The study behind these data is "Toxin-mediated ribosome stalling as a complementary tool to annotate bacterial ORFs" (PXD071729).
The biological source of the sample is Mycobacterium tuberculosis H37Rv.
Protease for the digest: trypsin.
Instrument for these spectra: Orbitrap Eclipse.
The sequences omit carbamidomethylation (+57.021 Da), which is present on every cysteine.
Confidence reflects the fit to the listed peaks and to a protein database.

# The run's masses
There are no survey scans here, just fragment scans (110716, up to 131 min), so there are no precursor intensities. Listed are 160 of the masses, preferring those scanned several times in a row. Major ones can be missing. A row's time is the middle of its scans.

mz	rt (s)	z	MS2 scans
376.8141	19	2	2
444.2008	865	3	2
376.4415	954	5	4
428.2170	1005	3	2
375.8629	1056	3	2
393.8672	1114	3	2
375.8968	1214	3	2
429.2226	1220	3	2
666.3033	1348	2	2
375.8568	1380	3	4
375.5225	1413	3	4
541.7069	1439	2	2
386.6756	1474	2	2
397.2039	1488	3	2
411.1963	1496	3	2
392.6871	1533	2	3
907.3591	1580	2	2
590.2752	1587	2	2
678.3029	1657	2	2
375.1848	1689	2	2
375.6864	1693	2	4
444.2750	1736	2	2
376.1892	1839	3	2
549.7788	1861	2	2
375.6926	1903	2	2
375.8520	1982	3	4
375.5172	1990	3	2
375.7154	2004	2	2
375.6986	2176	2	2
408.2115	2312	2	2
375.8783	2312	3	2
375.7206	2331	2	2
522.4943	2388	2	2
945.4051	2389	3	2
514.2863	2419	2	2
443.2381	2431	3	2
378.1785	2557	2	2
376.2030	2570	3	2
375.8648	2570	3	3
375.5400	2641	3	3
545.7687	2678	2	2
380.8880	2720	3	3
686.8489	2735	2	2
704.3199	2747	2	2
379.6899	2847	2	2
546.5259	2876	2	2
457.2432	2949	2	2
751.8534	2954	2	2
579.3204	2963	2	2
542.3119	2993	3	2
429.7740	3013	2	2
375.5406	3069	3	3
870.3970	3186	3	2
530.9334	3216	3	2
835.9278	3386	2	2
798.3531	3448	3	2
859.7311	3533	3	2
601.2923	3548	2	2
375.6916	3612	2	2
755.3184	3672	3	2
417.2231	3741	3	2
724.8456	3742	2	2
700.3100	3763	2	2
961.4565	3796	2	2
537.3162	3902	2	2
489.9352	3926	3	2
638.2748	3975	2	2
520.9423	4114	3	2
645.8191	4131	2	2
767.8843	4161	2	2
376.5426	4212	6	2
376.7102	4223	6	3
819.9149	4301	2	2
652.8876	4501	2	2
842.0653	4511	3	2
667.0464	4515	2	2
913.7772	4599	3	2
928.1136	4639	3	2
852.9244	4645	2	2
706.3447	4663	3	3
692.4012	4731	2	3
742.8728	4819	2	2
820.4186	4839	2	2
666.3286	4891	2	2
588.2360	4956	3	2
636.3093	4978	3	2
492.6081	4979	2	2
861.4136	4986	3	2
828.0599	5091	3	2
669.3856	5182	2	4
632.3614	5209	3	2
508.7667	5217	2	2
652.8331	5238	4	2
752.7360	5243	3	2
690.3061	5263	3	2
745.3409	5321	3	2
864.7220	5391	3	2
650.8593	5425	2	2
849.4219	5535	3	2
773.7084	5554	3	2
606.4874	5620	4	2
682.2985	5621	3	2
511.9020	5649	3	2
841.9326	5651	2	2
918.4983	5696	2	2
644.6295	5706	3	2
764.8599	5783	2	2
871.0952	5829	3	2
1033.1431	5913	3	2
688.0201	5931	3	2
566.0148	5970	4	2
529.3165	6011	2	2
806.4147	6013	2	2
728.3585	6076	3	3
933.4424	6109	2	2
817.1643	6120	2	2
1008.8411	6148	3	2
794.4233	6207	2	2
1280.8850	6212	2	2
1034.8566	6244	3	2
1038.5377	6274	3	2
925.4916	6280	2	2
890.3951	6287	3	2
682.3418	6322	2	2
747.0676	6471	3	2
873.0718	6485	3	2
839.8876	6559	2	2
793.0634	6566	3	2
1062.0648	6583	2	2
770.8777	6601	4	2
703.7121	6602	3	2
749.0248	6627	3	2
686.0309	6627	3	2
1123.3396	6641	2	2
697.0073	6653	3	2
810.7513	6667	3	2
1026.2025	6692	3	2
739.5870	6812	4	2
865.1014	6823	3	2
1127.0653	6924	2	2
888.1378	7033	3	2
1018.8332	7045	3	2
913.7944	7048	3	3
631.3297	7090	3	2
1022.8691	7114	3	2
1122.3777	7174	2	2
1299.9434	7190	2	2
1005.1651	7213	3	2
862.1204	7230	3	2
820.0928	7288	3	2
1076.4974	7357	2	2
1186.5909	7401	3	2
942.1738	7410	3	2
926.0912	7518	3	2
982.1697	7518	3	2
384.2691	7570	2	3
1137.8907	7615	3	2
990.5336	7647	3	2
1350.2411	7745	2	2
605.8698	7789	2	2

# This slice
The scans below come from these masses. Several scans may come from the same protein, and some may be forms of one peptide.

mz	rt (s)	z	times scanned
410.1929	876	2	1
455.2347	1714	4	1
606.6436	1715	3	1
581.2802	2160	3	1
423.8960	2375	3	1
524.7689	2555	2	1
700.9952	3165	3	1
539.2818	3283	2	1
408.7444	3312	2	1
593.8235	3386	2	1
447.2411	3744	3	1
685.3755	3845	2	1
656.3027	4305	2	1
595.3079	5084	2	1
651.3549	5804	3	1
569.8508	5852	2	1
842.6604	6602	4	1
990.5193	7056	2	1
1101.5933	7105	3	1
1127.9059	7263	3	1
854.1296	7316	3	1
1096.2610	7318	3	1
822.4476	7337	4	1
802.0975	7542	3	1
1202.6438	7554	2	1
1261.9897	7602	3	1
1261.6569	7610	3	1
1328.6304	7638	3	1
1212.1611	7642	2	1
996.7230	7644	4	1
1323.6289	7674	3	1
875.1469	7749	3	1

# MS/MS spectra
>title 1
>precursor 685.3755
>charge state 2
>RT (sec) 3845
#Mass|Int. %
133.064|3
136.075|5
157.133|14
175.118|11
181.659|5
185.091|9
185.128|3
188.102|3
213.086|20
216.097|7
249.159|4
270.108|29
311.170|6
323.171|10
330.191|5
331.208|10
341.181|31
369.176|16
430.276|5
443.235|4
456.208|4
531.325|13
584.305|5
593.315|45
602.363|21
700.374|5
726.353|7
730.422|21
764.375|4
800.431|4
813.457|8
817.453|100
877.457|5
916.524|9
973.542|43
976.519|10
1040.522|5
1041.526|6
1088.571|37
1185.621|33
Ions assigned:
157.133 a2
175.118 y1
185.091 internal PD-CO
185.128 b2
188.102 internal SQ-CO
213.086 internal PD
216.097 internal SQ
270.108 internal PDG
331.208 y3
369.176 internal PDGV
430.276 y4
456.208 internal PDGVS
531.325 y5
584.305 y12-H2O²⁺
593.315 y12²⁺
602.363 y6
730.422 y7
800.431 y8-NH3
817.453 y8
916.524 y9
973.542 y10
1088.571 y11
1185.621 y12
Proposed sequence: ALPDGVSQATVGVR
ID confidence: very strong, 99%
Next best: nothing close

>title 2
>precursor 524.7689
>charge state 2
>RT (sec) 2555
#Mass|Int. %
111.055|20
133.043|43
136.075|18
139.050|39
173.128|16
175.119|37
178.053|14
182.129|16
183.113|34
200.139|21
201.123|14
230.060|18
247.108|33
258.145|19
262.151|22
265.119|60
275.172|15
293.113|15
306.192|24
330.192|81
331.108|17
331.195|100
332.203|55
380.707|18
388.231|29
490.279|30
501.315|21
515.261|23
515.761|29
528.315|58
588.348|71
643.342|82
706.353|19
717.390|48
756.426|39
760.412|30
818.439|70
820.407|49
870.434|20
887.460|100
Ions assigned:
136.075 immonium Y
258.145 y2-NH3
265.119 a2
275.172 y2
293.113 b2
515.761 precursor-H2O²⁺
528.315 y5
643.342 y6
756.426 y7
Proposed sequence: EYIDGPVQK
ID confidence: very strong, 99%
Next best: nothing close

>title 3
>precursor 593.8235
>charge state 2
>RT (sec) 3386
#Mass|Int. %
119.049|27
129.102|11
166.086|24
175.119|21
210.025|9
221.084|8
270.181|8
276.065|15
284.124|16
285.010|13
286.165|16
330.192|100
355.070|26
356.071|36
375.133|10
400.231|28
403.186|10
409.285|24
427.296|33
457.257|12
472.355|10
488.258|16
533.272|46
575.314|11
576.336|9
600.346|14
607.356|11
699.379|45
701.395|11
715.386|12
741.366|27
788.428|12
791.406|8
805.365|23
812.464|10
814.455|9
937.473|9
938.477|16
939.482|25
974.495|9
Ions assigned:
175.119 y1
488.258 y6
699.379 b6
715.386 y8
814.455 y9
938.477 b10-NH3
974.495 y10
Proposed sequence: VLCVQVGAAGGR
ID confidence: strong, 90%
Next best: nothing close
Probable second peptide in the scan: KGLPPNPDATSTSLPGAR, 3+, precursor 593.65. Ions: y4 400.231, y6 600.346, b6 607.356, y7 701.395, y8 788.428

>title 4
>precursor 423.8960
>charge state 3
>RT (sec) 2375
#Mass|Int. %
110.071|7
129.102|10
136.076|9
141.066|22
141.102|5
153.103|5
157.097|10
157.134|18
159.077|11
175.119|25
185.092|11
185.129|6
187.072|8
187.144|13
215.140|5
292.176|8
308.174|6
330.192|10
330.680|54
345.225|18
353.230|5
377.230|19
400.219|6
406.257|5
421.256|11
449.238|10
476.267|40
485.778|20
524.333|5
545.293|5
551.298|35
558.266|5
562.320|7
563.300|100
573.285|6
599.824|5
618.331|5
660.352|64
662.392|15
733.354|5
Ions assigned:
141.102 a2
175.119 y1
400.219 y10³⁺
421.256 y7²⁺
485.778 y8²⁺
524.333 y4-NH3
551.298 y9²⁺
599.824 y10²⁺
Proposed sequence: APMEQATPLRR
ID confidence: very strong, 99%
Next best: nothing close

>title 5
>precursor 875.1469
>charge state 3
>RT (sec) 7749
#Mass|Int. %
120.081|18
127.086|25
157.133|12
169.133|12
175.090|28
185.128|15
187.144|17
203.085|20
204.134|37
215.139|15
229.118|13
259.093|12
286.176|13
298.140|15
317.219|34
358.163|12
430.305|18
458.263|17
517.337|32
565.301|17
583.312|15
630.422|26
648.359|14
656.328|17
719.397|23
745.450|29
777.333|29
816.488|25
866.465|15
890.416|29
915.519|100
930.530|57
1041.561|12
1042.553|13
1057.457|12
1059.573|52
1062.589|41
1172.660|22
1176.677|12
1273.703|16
Ions assigned:
120.081 immonium F
157.133 a2
185.128 b2
286.176 b3
298.140 internal PEA
358.163 internal VEE
458.263 y9²⁺
565.301 b6-H2O
583.312 b6
648.359 y6
719.397 y7
915.519 y9
1062.589 y10
Proposed sequence: ALTPEAPGIAGIVEELFPVAATTDLK
ID confidence: strong, 90%
Next best: nothing close

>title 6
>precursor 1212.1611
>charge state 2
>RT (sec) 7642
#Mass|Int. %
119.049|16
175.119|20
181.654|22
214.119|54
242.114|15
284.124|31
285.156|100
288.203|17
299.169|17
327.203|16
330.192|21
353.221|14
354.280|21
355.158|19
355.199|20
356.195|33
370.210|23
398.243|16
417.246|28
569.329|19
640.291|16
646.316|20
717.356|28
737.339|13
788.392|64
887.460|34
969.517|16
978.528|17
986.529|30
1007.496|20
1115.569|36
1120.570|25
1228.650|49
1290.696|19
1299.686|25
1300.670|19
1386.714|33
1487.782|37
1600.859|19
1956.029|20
Ions assigned:
175.119 y1
214.119 b2
242.114 internal PGS
285.156 b3
288.203 y2
299.169 internal NAI
353.221 internal AIAP
355.199 internal PGSI
356.195 internal VAAN
370.210 internal NAIA
398.243 b4
417.246 y3
569.329 internal PGSILT
646.316 y5
717.356 y6
788.392 y7
887.460 y8
986.529 y9
1115.569 y10
1228.650 y11
1299.686 y12
1386.714 y13
1487.782 y14
1600.859 y15
Proposed sequence: VNAIAPGSILTSALEVVAANDELR
ID confidence: very strong, 99%
Next best: nothing close

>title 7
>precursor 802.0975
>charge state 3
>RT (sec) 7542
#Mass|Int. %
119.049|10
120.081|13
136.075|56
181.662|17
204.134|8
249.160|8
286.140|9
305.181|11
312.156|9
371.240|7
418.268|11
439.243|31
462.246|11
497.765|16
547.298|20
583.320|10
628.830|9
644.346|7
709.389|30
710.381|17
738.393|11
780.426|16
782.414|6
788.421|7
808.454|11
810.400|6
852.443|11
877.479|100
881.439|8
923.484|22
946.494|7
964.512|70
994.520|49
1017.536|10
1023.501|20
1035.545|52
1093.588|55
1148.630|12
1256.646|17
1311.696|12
Ions assigned:
120.081 immonium F
136.075 immonium Y
204.134 y2
286.140 b3
305.181 y3
312.156 internal DPV
418.268 y4
439.243 y9²⁺
709.389 y7
780.426 y8
852.443 b9
877.479 y9
923.484 b10
946.494 y10-H2O
964.512 y10
994.520 b11
1017.536 y11-H2O
1035.545 y11
1093.588 b12
1148.630 y12
1256.646 b13
1311.696 y13
Proposed sequence: LGDPVDIAAAAVYLASPAGSFLTGK
ID confidence: very strong, 99%
Next best: nothing close

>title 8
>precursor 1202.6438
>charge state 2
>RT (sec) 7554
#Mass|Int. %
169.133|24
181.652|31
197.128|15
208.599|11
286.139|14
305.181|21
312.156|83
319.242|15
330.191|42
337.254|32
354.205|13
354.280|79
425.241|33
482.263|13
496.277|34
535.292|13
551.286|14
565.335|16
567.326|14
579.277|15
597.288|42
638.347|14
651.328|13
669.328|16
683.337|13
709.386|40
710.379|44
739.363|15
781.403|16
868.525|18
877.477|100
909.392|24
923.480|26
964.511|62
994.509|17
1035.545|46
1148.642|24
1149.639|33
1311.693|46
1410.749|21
The same neutral mass as scan 7, in a different charge state and at about the same time. The peaks in common include scan 7's b11, y3, y7, y9, y10, y11, y12 and y13.
Ions assigned:
169.133 internal PV-CO
197.128 internal PV
286.139 b3
305.181 y3
312.156 internal DPV
425.241 internal PVDI
482.263 b5
496.277 internal PVDIA
565.335 y5
579.277 b6-H2O
597.288 b6
709.386 y7
710.379 b7
781.403 b8
877.477 y9
923.480 b10
964.511 y10
994.509 b11
1035.545 y11
1148.642 y12
1149.639 y12 iso1
1311.693 y13
1410.749 y14
Proposed sequence: LGDPVDIAAAAVYLASPAGSFLTGK
ID confidence: very strong, 99%
Next best: nothing close

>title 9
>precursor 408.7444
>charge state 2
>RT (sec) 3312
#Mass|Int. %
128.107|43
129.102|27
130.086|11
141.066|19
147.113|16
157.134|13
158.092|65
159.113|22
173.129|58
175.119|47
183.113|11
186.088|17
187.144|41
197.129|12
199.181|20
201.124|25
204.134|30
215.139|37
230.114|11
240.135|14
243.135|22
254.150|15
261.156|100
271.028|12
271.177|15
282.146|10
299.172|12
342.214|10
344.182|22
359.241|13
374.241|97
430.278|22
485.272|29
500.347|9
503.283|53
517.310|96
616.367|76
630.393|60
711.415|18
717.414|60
Ions assigned:
129.102 y1-H2O
130.086 y1-NH3
147.113 y1
173.129 a2
183.113 b2-H2O
187.144 internal TL-CO
197.129 internal TL-H2O
201.124 b2
204.134 y2
215.139 internal TL
243.135 internal LE
261.156 y3
344.182 internal TLE
374.241 y4
485.272 y5-H2O
503.283 y5
616.367 y6
717.414 y7
Proposed sequence: VTLELGGK
ID confidence: very strong, 99%
Next best: nothing close

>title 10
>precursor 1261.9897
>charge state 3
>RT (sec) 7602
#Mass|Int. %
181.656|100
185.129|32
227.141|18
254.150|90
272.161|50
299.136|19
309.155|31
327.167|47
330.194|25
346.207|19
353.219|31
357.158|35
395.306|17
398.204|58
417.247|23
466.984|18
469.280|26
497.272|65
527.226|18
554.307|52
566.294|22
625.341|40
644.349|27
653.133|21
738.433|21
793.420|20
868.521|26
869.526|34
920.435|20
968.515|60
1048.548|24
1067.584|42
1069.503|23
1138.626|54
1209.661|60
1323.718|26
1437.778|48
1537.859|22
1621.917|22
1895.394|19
Ions assigned:
185.129 b2
254.150 b3-H2O
272.161 b3
299.136 internal PSN
309.155 internal PTQ-H2O
327.167 internal PTQ
346.207 y4
353.219 b4-H2O
357.158 internal PMQ
398.204 internal PTQA
417.247 y5
497.272 internal PTQAV
527.226 internal PSNPM
554.307 y6
625.341 y7
738.433 y8
968.515 y10
1067.584 y11
1138.626 y12
1209.661 y13
1437.778 y15
Proposed sequence: ALSVPTQAVFFETPSNPMQSLVDIAAVTELAHAAGAK picked at isotope +2
ID confidence: strong, 90%
Next best: nothing close

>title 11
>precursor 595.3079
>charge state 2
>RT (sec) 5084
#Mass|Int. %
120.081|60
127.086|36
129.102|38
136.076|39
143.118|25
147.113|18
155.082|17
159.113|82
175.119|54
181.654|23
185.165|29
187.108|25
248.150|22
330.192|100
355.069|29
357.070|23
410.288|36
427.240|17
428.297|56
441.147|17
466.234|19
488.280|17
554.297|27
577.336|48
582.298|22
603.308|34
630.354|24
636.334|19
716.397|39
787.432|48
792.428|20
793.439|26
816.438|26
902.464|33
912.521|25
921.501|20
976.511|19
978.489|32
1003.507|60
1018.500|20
Ions assigned:
159.113 a2
175.119 y1
187.108 b2
488.280 y4
603.308 y5
716.397 y6
787.432 y7
902.464 y8
1003.507 y9
Proposed sequence: SVTDALDELAR
ID confidence: very strong, 99%
Next best: nothing close

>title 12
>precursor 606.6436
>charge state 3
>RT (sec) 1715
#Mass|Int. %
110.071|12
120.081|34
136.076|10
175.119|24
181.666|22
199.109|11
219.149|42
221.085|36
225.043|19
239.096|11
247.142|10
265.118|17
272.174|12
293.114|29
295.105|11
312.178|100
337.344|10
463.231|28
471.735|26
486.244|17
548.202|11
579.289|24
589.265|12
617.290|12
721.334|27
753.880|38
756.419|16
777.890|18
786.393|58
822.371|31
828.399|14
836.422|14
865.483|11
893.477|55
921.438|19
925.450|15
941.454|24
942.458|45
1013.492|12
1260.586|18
Ions assigned:
110.071 immonium H
120.081 immonium F
175.119 y1
219.149 a2
247.142 b2
312.178 y2
463.231 y8²⁺
753.880 b14²⁺
756.419 b7
777.890 y14-NH3²⁺
786.393 y14²⁺
828.399 y7
865.483 a8
893.477 b8
925.450 y8
Proposed sequence: FVAGRPQHPSQSVDHR
ID confidence: strong, 90%
Next best: nothing close

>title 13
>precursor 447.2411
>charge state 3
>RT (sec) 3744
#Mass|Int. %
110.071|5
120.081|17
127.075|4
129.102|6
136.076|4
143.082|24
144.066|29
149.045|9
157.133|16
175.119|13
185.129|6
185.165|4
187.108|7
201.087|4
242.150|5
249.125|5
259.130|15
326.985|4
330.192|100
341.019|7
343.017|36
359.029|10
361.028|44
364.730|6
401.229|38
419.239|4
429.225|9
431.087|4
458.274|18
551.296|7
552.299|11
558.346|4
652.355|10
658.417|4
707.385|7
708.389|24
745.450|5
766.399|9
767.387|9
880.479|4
Ions assigned:
110.071 immonium H
120.081 immonium F
157.133 a2
175.119 y1
185.129 b2
458.274 y4
652.355 y6
766.399 y7
Proposed sequence: IAEFLNGHPSVR
ID confidence: strong, 90%
Next best: nothing close

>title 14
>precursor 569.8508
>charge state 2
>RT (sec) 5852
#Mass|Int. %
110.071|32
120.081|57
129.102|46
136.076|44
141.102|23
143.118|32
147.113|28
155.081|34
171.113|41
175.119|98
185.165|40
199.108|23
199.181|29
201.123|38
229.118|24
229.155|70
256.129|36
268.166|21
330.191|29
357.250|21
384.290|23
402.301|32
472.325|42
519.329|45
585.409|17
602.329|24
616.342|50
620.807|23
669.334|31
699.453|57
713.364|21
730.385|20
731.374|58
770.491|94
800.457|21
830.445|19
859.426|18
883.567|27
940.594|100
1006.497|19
Ions assigned:
171.113 a2
175.119 y1
199.108 b2
256.129 b3
268.166 internal PGL
472.325 y4
519.329 y10²⁺
585.409 y5
699.453 y6
770.491 y7
883.567 y8
940.594 y9
Proposed sequence: TPGLANIALLR
ID confidence: very strong, 99%
Next best: nothing close

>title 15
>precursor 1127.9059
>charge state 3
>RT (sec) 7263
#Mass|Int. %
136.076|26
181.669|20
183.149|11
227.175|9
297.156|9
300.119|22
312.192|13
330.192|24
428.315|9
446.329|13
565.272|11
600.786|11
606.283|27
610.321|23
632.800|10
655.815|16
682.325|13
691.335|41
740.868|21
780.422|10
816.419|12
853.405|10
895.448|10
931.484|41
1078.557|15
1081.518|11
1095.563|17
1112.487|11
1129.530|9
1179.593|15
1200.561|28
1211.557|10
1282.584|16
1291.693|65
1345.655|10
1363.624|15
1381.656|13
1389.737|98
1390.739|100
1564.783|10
Ions assigned:
136.076 immonium Y
227.175 b2
312.192 internal PLT
816.419 y8-H2O
931.484 y9
1078.557 y10
1112.487 b10-NH3
1129.530 b10
1179.593 y11
1200.561 b11
1363.624 b12
1389.737 y13
1390.739 y13 iso1
Proposed sequence: LLAQECDELGAYLVTESVPLTFPSLVESGSR picked at isotope +1
ID confidence: strong, 90%
Next best: nothing close

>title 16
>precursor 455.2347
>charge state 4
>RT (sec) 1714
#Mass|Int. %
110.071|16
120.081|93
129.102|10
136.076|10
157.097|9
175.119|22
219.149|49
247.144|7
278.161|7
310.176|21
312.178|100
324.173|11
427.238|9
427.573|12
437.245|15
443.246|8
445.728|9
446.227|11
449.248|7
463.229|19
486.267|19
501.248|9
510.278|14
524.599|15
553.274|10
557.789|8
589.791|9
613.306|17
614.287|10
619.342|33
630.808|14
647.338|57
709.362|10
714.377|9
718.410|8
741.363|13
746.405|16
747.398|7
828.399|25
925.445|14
The same neutral mass as scan 12, in a different charge state and at about the same time. Shared peaks include scan 12's b2, y1, y2, y7, y8 and y8²⁺.
Ions assigned:
110.071 immonium H
120.081 immonium F
175.119 y1
219.149 a2
247.144 b2
312.178 y2
463.229 y8²⁺
524.599 y14³⁺
613.306 y5
741.363 y6
828.399 y7
925.445 y8
Proposed sequence: FVAGRPQHPSQSVDHR
ID confidence: strong, 90%
Next best: nothing close

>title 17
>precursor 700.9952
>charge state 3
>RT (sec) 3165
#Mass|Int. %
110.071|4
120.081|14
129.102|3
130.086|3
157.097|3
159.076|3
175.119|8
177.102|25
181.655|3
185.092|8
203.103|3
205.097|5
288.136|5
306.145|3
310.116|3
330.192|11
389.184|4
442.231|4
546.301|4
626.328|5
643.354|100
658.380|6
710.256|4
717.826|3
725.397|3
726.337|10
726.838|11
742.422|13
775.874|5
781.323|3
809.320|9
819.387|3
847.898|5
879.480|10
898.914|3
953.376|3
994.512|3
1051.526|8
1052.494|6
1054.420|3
Ions assigned:
110.071 immonium H
120.081 immonium F
129.102 internal VG-CO
157.097 internal VG
159.076 internal TG
175.119 y1
177.102 a2
185.092 internal TT-H2O
203.103 internal TT
205.097 b2
288.136 b3-H2O
306.145 b3
310.116 internal GDH
389.184 b4-H2O
546.301 y5
626.328 y6-NH3
643.354 y6
717.826 y14-NH3²⁺
725.397 y7-NH3
726.337 y14²⁺
726.838 y14²⁺ iso1
742.422 y7
775.874 y15²⁺
819.387 y16²⁺
847.898 y17²⁺
879.480 y8
994.512 y9
1051.526 y10
Proposed sequence: GFTTGSVGNNDGDHVPGSQVR
ID confidence: very strong, 99%
Next best: nothing close

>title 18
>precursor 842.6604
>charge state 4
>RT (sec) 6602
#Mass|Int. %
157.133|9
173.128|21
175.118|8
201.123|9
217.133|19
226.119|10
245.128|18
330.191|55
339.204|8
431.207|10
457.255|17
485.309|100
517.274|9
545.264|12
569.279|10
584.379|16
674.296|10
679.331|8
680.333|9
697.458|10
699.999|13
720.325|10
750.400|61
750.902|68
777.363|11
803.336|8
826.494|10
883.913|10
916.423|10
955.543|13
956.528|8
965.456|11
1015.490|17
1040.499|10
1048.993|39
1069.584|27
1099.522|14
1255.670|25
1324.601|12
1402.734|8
Ions assigned:
173.128 a2
175.118 y1
201.123 b2
569.279 y5
720.325 y13²⁺
1048.993 y19²⁺
1099.522 y20²⁺
1324.601 y12
Proposed sequence: SIGAAEVATEAGITPAYNVLDGFEGHLDAEGHR
ID confidence: weak, 60%
Next best: other (weak, 40%)

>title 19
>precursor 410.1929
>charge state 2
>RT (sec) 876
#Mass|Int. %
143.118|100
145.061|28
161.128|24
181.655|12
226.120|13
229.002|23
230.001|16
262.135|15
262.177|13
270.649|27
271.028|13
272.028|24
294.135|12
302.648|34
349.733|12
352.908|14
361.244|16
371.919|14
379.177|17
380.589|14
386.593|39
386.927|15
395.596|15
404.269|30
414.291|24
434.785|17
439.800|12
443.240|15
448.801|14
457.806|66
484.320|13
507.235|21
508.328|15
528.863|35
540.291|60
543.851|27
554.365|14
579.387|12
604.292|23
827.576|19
Ions assigned:
145.061 b2
270.649 y5-CH4SO²⁺
294.135 y5-NH3²⁺
302.648 y5²⁺
379.177 y3
443.240 y4-CH4SO
507.235 y4
540.291 y5-CH4SO
604.292 y5
Proposed sequence: SGAPQGM(ox)R
ID confidence: strong, 90%
Next best: nothing close

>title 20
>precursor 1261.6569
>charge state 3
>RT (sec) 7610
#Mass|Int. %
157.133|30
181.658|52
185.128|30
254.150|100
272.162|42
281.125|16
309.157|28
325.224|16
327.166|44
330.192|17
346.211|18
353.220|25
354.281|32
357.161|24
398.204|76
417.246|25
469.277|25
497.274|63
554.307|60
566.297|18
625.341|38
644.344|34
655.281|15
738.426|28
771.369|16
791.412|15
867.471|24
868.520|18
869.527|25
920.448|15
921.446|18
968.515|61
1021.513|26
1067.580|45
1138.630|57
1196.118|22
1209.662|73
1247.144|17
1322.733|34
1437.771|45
Ions assigned:
157.133 a2
185.128 b2
254.150 b3-H2O
272.162 b3
309.157 internal PTQ-H2O
327.166 internal PTQ
346.211 y4
353.220 b4-H2O
357.161 internal PMQ
398.204 internal PTQA
417.246 y5
497.274 internal PTQAV
554.307 y6
625.341 y7
644.344 internal PTQAVF
738.426 y8
867.471 y9
968.515 y10
1067.580 y11
1138.630 y12
1196.118 y24²⁺
1209.662 y13
1322.733 y14
1437.771 y15
Proposed sequence: ALSVPTQAVFFETPSNPMQSLVDIAAVTELAHAAGAK picked at isotope +1
ID confidence: strong, 90%
Next best: nothing close

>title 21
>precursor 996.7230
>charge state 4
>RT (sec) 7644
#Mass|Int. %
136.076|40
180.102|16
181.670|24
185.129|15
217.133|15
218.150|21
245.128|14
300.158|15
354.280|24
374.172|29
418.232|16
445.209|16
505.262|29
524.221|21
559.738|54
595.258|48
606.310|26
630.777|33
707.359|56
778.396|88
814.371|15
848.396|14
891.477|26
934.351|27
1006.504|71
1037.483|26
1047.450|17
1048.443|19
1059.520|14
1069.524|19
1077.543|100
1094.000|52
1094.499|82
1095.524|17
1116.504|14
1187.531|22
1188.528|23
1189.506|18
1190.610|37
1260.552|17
Ions assigned:
136.076 immonium Y
185.129 internal AI
217.133 internal PF-CO
218.150 y2
245.128 internal PF
300.158 internal DAI
374.172 internal PFE
418.232 y4
445.209 internal PFEA
505.262 y5
606.310 y6
707.359 y7
778.396 y8
891.477 y9
934.351 b8
1006.504 y10
1077.543 y11
1094.000 b20²⁺
1094.499 b20²⁺ iso1
1189.506 b11
1260.552 b12
Proposed sequence: LM(ox)DENEDAIAAALAEDLDRNPFEAYLADIATTSAEAK
ID confidence: strong, 90%
Next best: nothing close

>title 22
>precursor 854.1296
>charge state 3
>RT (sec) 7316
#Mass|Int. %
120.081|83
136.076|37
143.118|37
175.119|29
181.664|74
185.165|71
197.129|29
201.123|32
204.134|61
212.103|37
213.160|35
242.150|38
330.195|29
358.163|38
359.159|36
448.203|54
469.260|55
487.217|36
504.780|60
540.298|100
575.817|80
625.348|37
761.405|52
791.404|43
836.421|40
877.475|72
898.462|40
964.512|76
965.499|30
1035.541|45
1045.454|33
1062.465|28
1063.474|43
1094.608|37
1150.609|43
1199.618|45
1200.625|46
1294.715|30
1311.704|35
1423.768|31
Relative to scan 8, this peptide measures about 156.09 Da heavier. Recurring here: that scan's y9, y10, y11 and y13. Moved by the same mass: that scan's b11 to 1150.609 (b12 here).
Ions assigned:
120.081 immonium F
136.076 immonium Y
197.129 internal PV
201.123 y4-NH3²⁺
204.134 y2
242.150 internal AAV
469.260 b9²⁺
504.780 b10²⁺
540.298 b11²⁺
575.817 b12²⁺
625.348 b13²⁺
877.475 y9
964.512 y10
1035.541 y11
1150.609 b12
1311.704 y13
Proposed sequence: RLGDPVDIAAAAVYLASPAGSFLTGK
ID confidence: strong, 90%
Next best: nothing close

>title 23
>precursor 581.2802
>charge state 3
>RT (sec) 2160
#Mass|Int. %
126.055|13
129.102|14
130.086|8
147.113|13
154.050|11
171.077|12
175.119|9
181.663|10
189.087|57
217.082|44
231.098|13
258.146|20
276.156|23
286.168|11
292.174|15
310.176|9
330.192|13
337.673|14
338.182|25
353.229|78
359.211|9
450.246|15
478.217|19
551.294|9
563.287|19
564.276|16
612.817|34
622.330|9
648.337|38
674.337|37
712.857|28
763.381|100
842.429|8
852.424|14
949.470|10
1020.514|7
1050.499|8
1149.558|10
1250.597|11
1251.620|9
Ions assigned:
129.102 y1-H2O
130.086 y1-NH3
147.113 y1
189.087 a2
217.082 b2
231.098 y4-NH3²⁺
258.146 y2-H2O
276.156 y2
337.673 y6²⁺
478.217 y4
551.294 internal PREPA
612.817 y11²⁺
648.337 y12²⁺
674.337 y6
712.857 y13²⁺
763.381 y14²⁺
842.429 y8
Proposed sequence: SETEAPREPAPVSDEK
ID confidence: very strong, 99%
Next best: nothing close

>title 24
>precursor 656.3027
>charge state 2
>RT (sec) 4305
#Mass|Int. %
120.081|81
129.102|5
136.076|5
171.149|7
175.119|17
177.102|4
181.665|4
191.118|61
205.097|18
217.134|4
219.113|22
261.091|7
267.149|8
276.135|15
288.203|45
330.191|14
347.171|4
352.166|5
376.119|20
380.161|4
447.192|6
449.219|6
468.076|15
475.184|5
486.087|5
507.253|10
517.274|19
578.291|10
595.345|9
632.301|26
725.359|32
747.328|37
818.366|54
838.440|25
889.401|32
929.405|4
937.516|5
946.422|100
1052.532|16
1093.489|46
Ions assigned:
120.081 immonium F
175.119 y1
177.102 internal FG-CO
191.118 a2
205.097 internal FG
219.113 b2
276.135 internal FGA
288.203 y2
347.171 internal FGAA
352.166 internal FFG
517.274 y4
632.301 y5
747.328 y6
818.366 y7
889.401 y8
929.405 y9-NH3
946.422 y9
1093.489 y10
Proposed sequence: AFFGAADDNDLR
ID confidence: very strong, 99%
Next best: nothing close
Probable second peptide in the scan: MEDVIFAGTSSR, 2+, precursor 656.82. Ions: b2 261.091, b3 376.119, b4 475.184, y5 507.253, y6 578.291, y7 725.359, y8 838.440, y9 937.516, y10 1052.532

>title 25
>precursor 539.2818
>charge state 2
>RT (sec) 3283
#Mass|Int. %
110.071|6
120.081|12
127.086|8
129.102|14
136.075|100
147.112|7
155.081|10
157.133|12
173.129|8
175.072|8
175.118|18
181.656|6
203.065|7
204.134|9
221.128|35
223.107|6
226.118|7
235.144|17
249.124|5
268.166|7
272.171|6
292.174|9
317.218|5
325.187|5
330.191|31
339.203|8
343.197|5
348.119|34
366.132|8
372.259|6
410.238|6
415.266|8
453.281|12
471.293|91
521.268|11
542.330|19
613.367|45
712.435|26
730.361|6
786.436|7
Ions assigned:
127.086 internal PG-CO
129.102 y1-H2O
136.075 immonium Y
147.112 y1
155.081 internal PG
175.072 a2
203.065 b2
204.134 y2
226.118 internal APG
268.166 internal PGL
317.218 y3
325.187 internal PGLG
339.203 internal VAAP
348.119 b3-H2O
366.132 b3
471.293 y5
542.330 y6
613.367 y7
712.435 y8
Proposed sequence: DSYVAAPGLGK
ID confidence: very strong, 99%
Next best: nothing close

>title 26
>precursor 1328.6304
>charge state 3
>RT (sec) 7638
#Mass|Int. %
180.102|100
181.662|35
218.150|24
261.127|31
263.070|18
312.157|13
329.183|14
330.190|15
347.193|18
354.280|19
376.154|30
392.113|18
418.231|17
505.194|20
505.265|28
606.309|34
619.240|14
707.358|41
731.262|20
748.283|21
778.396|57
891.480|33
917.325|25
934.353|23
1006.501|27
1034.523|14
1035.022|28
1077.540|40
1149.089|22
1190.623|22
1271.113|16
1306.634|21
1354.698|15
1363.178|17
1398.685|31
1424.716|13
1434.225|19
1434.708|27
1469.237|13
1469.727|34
Same neutral mass as scan 21, in a different charge state and at about the same time. Shared peaks include that scan's y4, y5, y6, y7, y8, y9, y10 and y11.
Ions assigned:
218.150 y2
261.127 b2
263.070 internal M(ox)D
312.157 b3-CH4SO
329.183 y3-H2O
347.193 y3
376.154 b3
392.113 internal M(ox)DE
418.231 y4
505.194 b4
505.265 y5
606.309 y6
619.240 b5
707.358 y7
731.262 b6-NH3
748.283 b6
778.396 y8
891.480 y9
917.325 b8-NH3
934.353 b8
1006.501 y10
1034.523 y19²⁺
1035.022 y19²⁺ iso1
1077.540 y11
1190.623 y12
1424.716 y14
1469.237 y28²⁺
1469.727 y28²⁺ iso1
Proposed sequence: LM(ox)DENEDAIAAALAEDLDRNPFEAYLADIATTSAEAK
ID confidence: very strong, 99%
Next best: nothing close

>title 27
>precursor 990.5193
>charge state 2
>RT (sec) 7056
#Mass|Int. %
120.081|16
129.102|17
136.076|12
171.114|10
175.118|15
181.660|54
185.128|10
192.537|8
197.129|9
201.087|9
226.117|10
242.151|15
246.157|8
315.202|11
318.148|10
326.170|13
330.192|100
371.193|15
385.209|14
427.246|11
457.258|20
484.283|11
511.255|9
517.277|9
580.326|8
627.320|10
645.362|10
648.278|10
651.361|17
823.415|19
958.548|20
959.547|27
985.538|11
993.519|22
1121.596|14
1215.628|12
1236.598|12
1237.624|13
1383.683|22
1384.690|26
Ions assigned:
120.081 immonium F
171.114 b2
175.118 y1
242.151 b3
371.193 b4
385.209 internal AAEI
484.283 b5
651.361 y5
823.415 y7
993.519 y9
1121.596 y10
1236.598 y11
1383.683 y12
1384.690 y12 iso1
Proposed sequence: VAAEIIFDQGLGDMFVVR
ID confidence: very strong, 99%
Next best: nothing close

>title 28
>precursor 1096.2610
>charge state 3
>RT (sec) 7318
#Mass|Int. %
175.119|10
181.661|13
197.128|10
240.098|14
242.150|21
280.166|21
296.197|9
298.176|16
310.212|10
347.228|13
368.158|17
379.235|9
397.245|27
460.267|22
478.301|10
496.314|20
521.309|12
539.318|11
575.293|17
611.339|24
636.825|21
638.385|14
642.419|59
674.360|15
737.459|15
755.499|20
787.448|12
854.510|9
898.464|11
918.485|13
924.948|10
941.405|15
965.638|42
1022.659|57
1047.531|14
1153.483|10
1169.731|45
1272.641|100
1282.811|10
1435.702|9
Ions assigned:
197.128 internal PV
242.150 b2
280.166 internal PTV-H2O
296.197 internal PVV
298.176 internal PTV
310.212 internal LPV
347.228 y3
397.245 internal PTVV
496.314 internal PTVVV
521.309 b5-H2O
539.318 b5
611.339 internal PTVVVD
638.385 b6
642.419 y6
737.459 b7
755.499 y7
965.638 y9
1022.659 y10
1047.531 b10-NH3
1169.731 y11
1282.811 y12
Proposed sequence: IQPTVVVDPDPDGPLMSNEIFGPILPVVTVK
ID confidence: strong, 90%
Next best: nothing close

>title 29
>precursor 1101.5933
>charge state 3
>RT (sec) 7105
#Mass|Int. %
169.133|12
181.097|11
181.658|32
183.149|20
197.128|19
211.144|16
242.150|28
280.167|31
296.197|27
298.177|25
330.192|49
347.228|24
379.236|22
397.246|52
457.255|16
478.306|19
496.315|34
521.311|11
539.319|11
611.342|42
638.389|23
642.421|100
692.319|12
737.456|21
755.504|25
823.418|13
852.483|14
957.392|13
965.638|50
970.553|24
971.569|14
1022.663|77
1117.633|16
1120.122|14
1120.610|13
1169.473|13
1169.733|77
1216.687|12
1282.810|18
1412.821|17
Against scan 28, the neutral mass is about 16.00 Da heavier. Shared peaks include scan 28's b7, y3, y6, y7, y9, y10, y11 and y12.
Ions assigned:
169.133 internal PV-CO
183.149 internal PL-CO
197.128 internal PV
211.144 internal PL
242.150 b2
280.167 internal PTV-H2O
296.197 internal PVV
298.177 internal PTV
347.228 y3
397.246 internal PTVV
496.315 internal PTVVV
521.311 b5-H2O
539.319 b5
611.342 internal PTVVVD
638.389 b6
642.421 y6
737.456 b7
755.504 y7
852.483 b8
965.638 y9
1022.663 y10
1169.733 y11
1282.810 y12
Proposed sequence: IQPTVVVDPDPDGPLM(ox)SNEIFGPILPVVTVK
ID confidence: strong, 90%
Next best: nothing close

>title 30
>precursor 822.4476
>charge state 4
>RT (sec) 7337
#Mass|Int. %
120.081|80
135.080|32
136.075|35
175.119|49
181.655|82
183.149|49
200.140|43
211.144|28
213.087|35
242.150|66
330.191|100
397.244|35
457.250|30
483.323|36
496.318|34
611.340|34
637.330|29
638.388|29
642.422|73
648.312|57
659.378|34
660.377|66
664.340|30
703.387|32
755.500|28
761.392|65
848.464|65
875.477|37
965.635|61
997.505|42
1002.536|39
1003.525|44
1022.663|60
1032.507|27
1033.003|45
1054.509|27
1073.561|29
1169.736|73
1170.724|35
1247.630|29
Same neutral mass as scan 28, in a different charge state and at about the same time. The peaks in common include that scan's b2, b6, y6, y7, y9, y10 and y11.
Ions assigned:
120.081 immonium F
242.150 b2
397.244 internal PTVV
483.323 y9²⁺
611.340 internal PTVVVD
638.388 b6
642.422 y6
755.500 y7
965.635 y9
1022.663 y10
1169.736 y11
Proposed sequence: IQPTVVVDPDPDGPLMSNEIFGPILPVVTVK
ID confidence: weak, 60%
Next best: other (weak, 40%)

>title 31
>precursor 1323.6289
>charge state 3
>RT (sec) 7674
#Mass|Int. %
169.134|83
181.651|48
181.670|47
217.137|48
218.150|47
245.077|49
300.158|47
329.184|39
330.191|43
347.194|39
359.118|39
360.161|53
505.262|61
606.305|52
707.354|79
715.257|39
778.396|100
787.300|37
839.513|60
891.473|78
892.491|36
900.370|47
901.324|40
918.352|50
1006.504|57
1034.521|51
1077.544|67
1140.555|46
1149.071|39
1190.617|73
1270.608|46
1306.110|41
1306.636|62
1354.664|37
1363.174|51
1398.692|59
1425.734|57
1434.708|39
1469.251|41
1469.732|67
Relative to scan 21, this peptide measures about 15.00 Da lighter. Shared peaks include that scan's y2, y5, y6, y7, y8, y9, y10 and y11.
Ions assigned:
217.137 a2
218.150 y2
245.077 internal DE
300.158 internal DAI
329.184 y3-H2O
347.194 y3
359.118 internal DEN
360.161 b3
505.262 y5
606.305 y6
707.354 y7
715.257 b6-NH3
778.396 y8
891.473 y9
901.324 b8-NH3
918.352 b8
1006.504 y10
1077.544 y11
1140.555 y21-NH3²⁺
1149.071 y21²⁺
1190.617 y12
1306.636 y24²⁺
1354.664 y25-NH3²⁺
1363.174 y25²⁺
1398.692 y26²⁺
1469.732 y28²⁺
Proposed sequence: LMDENEDAIAAALAEDLDRN(deam)PFEAYLADIATTSAEAK
ID confidence: weak, 60%
Next best: other (weak, 40%)

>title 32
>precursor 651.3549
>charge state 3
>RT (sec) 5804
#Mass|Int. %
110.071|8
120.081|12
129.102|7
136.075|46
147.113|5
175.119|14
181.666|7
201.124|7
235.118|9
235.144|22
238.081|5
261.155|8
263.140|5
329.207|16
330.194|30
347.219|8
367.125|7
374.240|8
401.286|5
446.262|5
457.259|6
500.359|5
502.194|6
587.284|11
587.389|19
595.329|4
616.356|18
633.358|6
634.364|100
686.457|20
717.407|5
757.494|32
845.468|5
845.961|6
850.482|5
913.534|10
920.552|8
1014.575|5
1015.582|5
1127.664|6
Compared with scan 9, this peptide measures about 1135.57 Da heavier. The peaks in common include that scan's y1, y3, y4, y6 and y7.
Ions assigned:
110.071 immonium H
129.102 y1-H2O
136.075 immonium Y
147.113 y1
235.144 a2
261.155 y3
263.140 b2
374.240 y4
616.356 y6
717.407 y7
845.468 y17²⁺
913.534 y9
1014.575 y10
1015.582 y10 iso1
1127.664 y11
Proposed sequence: VYEGAAPHLTPVTLELGGK
ID confidence: very strong, 99%
Next best: nothing close

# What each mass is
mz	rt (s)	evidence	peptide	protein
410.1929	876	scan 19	SGAPQGM(ox)R	Aldehyde dehydrogenase (P96824)
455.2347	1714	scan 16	FVAGRPQHPSQSVDHR	mtcA2
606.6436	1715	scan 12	FVAGRPQHPSQSVDHR	mtcA2
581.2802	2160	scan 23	SETEAPREPAPVSDEK	Aldehyde dehydrogenase (P96824)
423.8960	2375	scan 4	APMEQATPLRR	Rv0927c
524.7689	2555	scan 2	EYIDGPVQK	metZ
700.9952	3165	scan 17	GFTTGSVGNNDGDHVPGSQVR	Conserved protein (CPSA-related protein) (P96872)
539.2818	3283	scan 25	DSYVAAPGLGK	Conserved protein (CPSA-related protein) (P96872)
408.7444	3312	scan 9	VTLELGGK	Aldehyde dehydrogenase (P96824)
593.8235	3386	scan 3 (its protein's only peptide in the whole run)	VLCVQVGAAGGR	tilS (rests on one peptide)
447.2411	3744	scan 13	IAEFLNGHPSVR	metZ
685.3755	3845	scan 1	ALPDGVSQATVGVR	metZ
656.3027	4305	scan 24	AFFGAADDNDLR	Uncharacterized protein (O07755)
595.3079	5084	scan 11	SVTDALDELAR	pmmB
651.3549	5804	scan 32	VYEGAAPHLTPVTLELGGK	Aldehyde dehydrogenase (P96824)
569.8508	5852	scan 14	TPGLANIALLR	Uncharacterized protein (O07755)
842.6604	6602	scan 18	SIGAAEVATEAGITPAYNVLDGFEGHLDAEGHR (uncertain)	purT, if the peptide is right
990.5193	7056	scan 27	VAAEIIFDQGLGDMFVVR	mtcA2
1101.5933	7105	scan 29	IQPTVVVDPDPDGPLM(ox)SNEIFGPILPVVTVK	Aldehyde dehydrogenase (P96824)
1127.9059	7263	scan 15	LLAQECDELGAYLVTESVPLTFPSLVESGSR picked at isotope +1	Uncharacterized protein (O07755)
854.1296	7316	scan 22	RLGDPVDIAAAAVYLASPAGSFLTGK	Rv0927c
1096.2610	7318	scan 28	IQPTVVVDPDPDGPLMSNEIFGPILPVVTVK	Aldehyde dehydrogenase (P96824)
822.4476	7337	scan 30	IQPTVVVDPDPDGPLMSNEIFGPILPVVTVK (uncertain)	Aldehyde dehydrogenase (P96824), if the peptide is right
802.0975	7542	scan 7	LGDPVDIAAAAVYLASPAGSFLTGK	Rv0927c
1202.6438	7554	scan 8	LGDPVDIAAAAVYLASPAGSFLTGK	Rv0927c
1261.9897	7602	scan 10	ALSVPTQAVFFETPSNPMQSLVDIAAVTELAHAAGAK picked at isotope +2	metZ
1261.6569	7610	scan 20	ALSVPTQAVFFETPSNPMQSLVDIAAVTELAHAAGAK picked at isotope +1	metZ
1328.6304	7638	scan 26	LM(ox)DENEDAIAAALAEDLDRNPFEAYLADIATTSAEAK	Aldehyde dehydrogenase (P96824)
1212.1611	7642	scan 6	VNAIAPGSILTSALEVVAANDELR	Rv0927c
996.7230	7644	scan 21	LM(ox)DENEDAIAAALAEDLDRNPFEAYLADIATTSAEAK	Aldehyde dehydrogenase (P96824)
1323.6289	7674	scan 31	LMDENEDAIAAALAEDLDRN(deam)PFEAYLADIATTSAEAK (uncertain)	Aldehyde dehydrogenase (P96824), if the peptide is right
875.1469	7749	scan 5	ALTPEAPGIAGIVEELFPVAATTDLK	Uncharacterized protein (O07755)

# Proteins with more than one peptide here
- Scans 1, 2, 10, 13 and 20: 4 peptides of O-succinylhomoserine sulfhydrylase (metZ, P9WGB5). These scans cover residues 12-25, 154-190, 237-245 and 283-294 of its 406 residues.
- Scans 4, 6, 7, 8 and 22: 4 peptides of Uncharacterized oxidoreductase Rv0927c (Rv0927c, P9WGQ5). These scans cover residues 184-243 of its 263 residues.
- Scans 5, 14, 15 and 24: 4 peptides of Uncharacterized protein (Rv1874, O07755). These scans cover residues 76-117 and 156-193 of its 228 residues.
- Scans 9, 19, 21, 23, 26, 28, 29 and 32: 6 peptides of Aldehyde dehydrogenase (Rv0147, P96824). These scans cover residues 29-44, 80-116, 240-258, 317-324 and 365-395 of its 506 residues. Scans 30 and 31 may belong here too.
- Scans 12, 16 and 27: 2 peptides of Carbonic anhydrase 2 (mtcA2, P9WPJ9). These scans cover residues 20-35 and 56-73 of its 207 residues.
- Scans 17 and 25: 2 peptides of Conserved protein (CPSA-related protein) (Rv3267, P96872). These scans cover residues 119-129 and 389-409 of its 498 residues.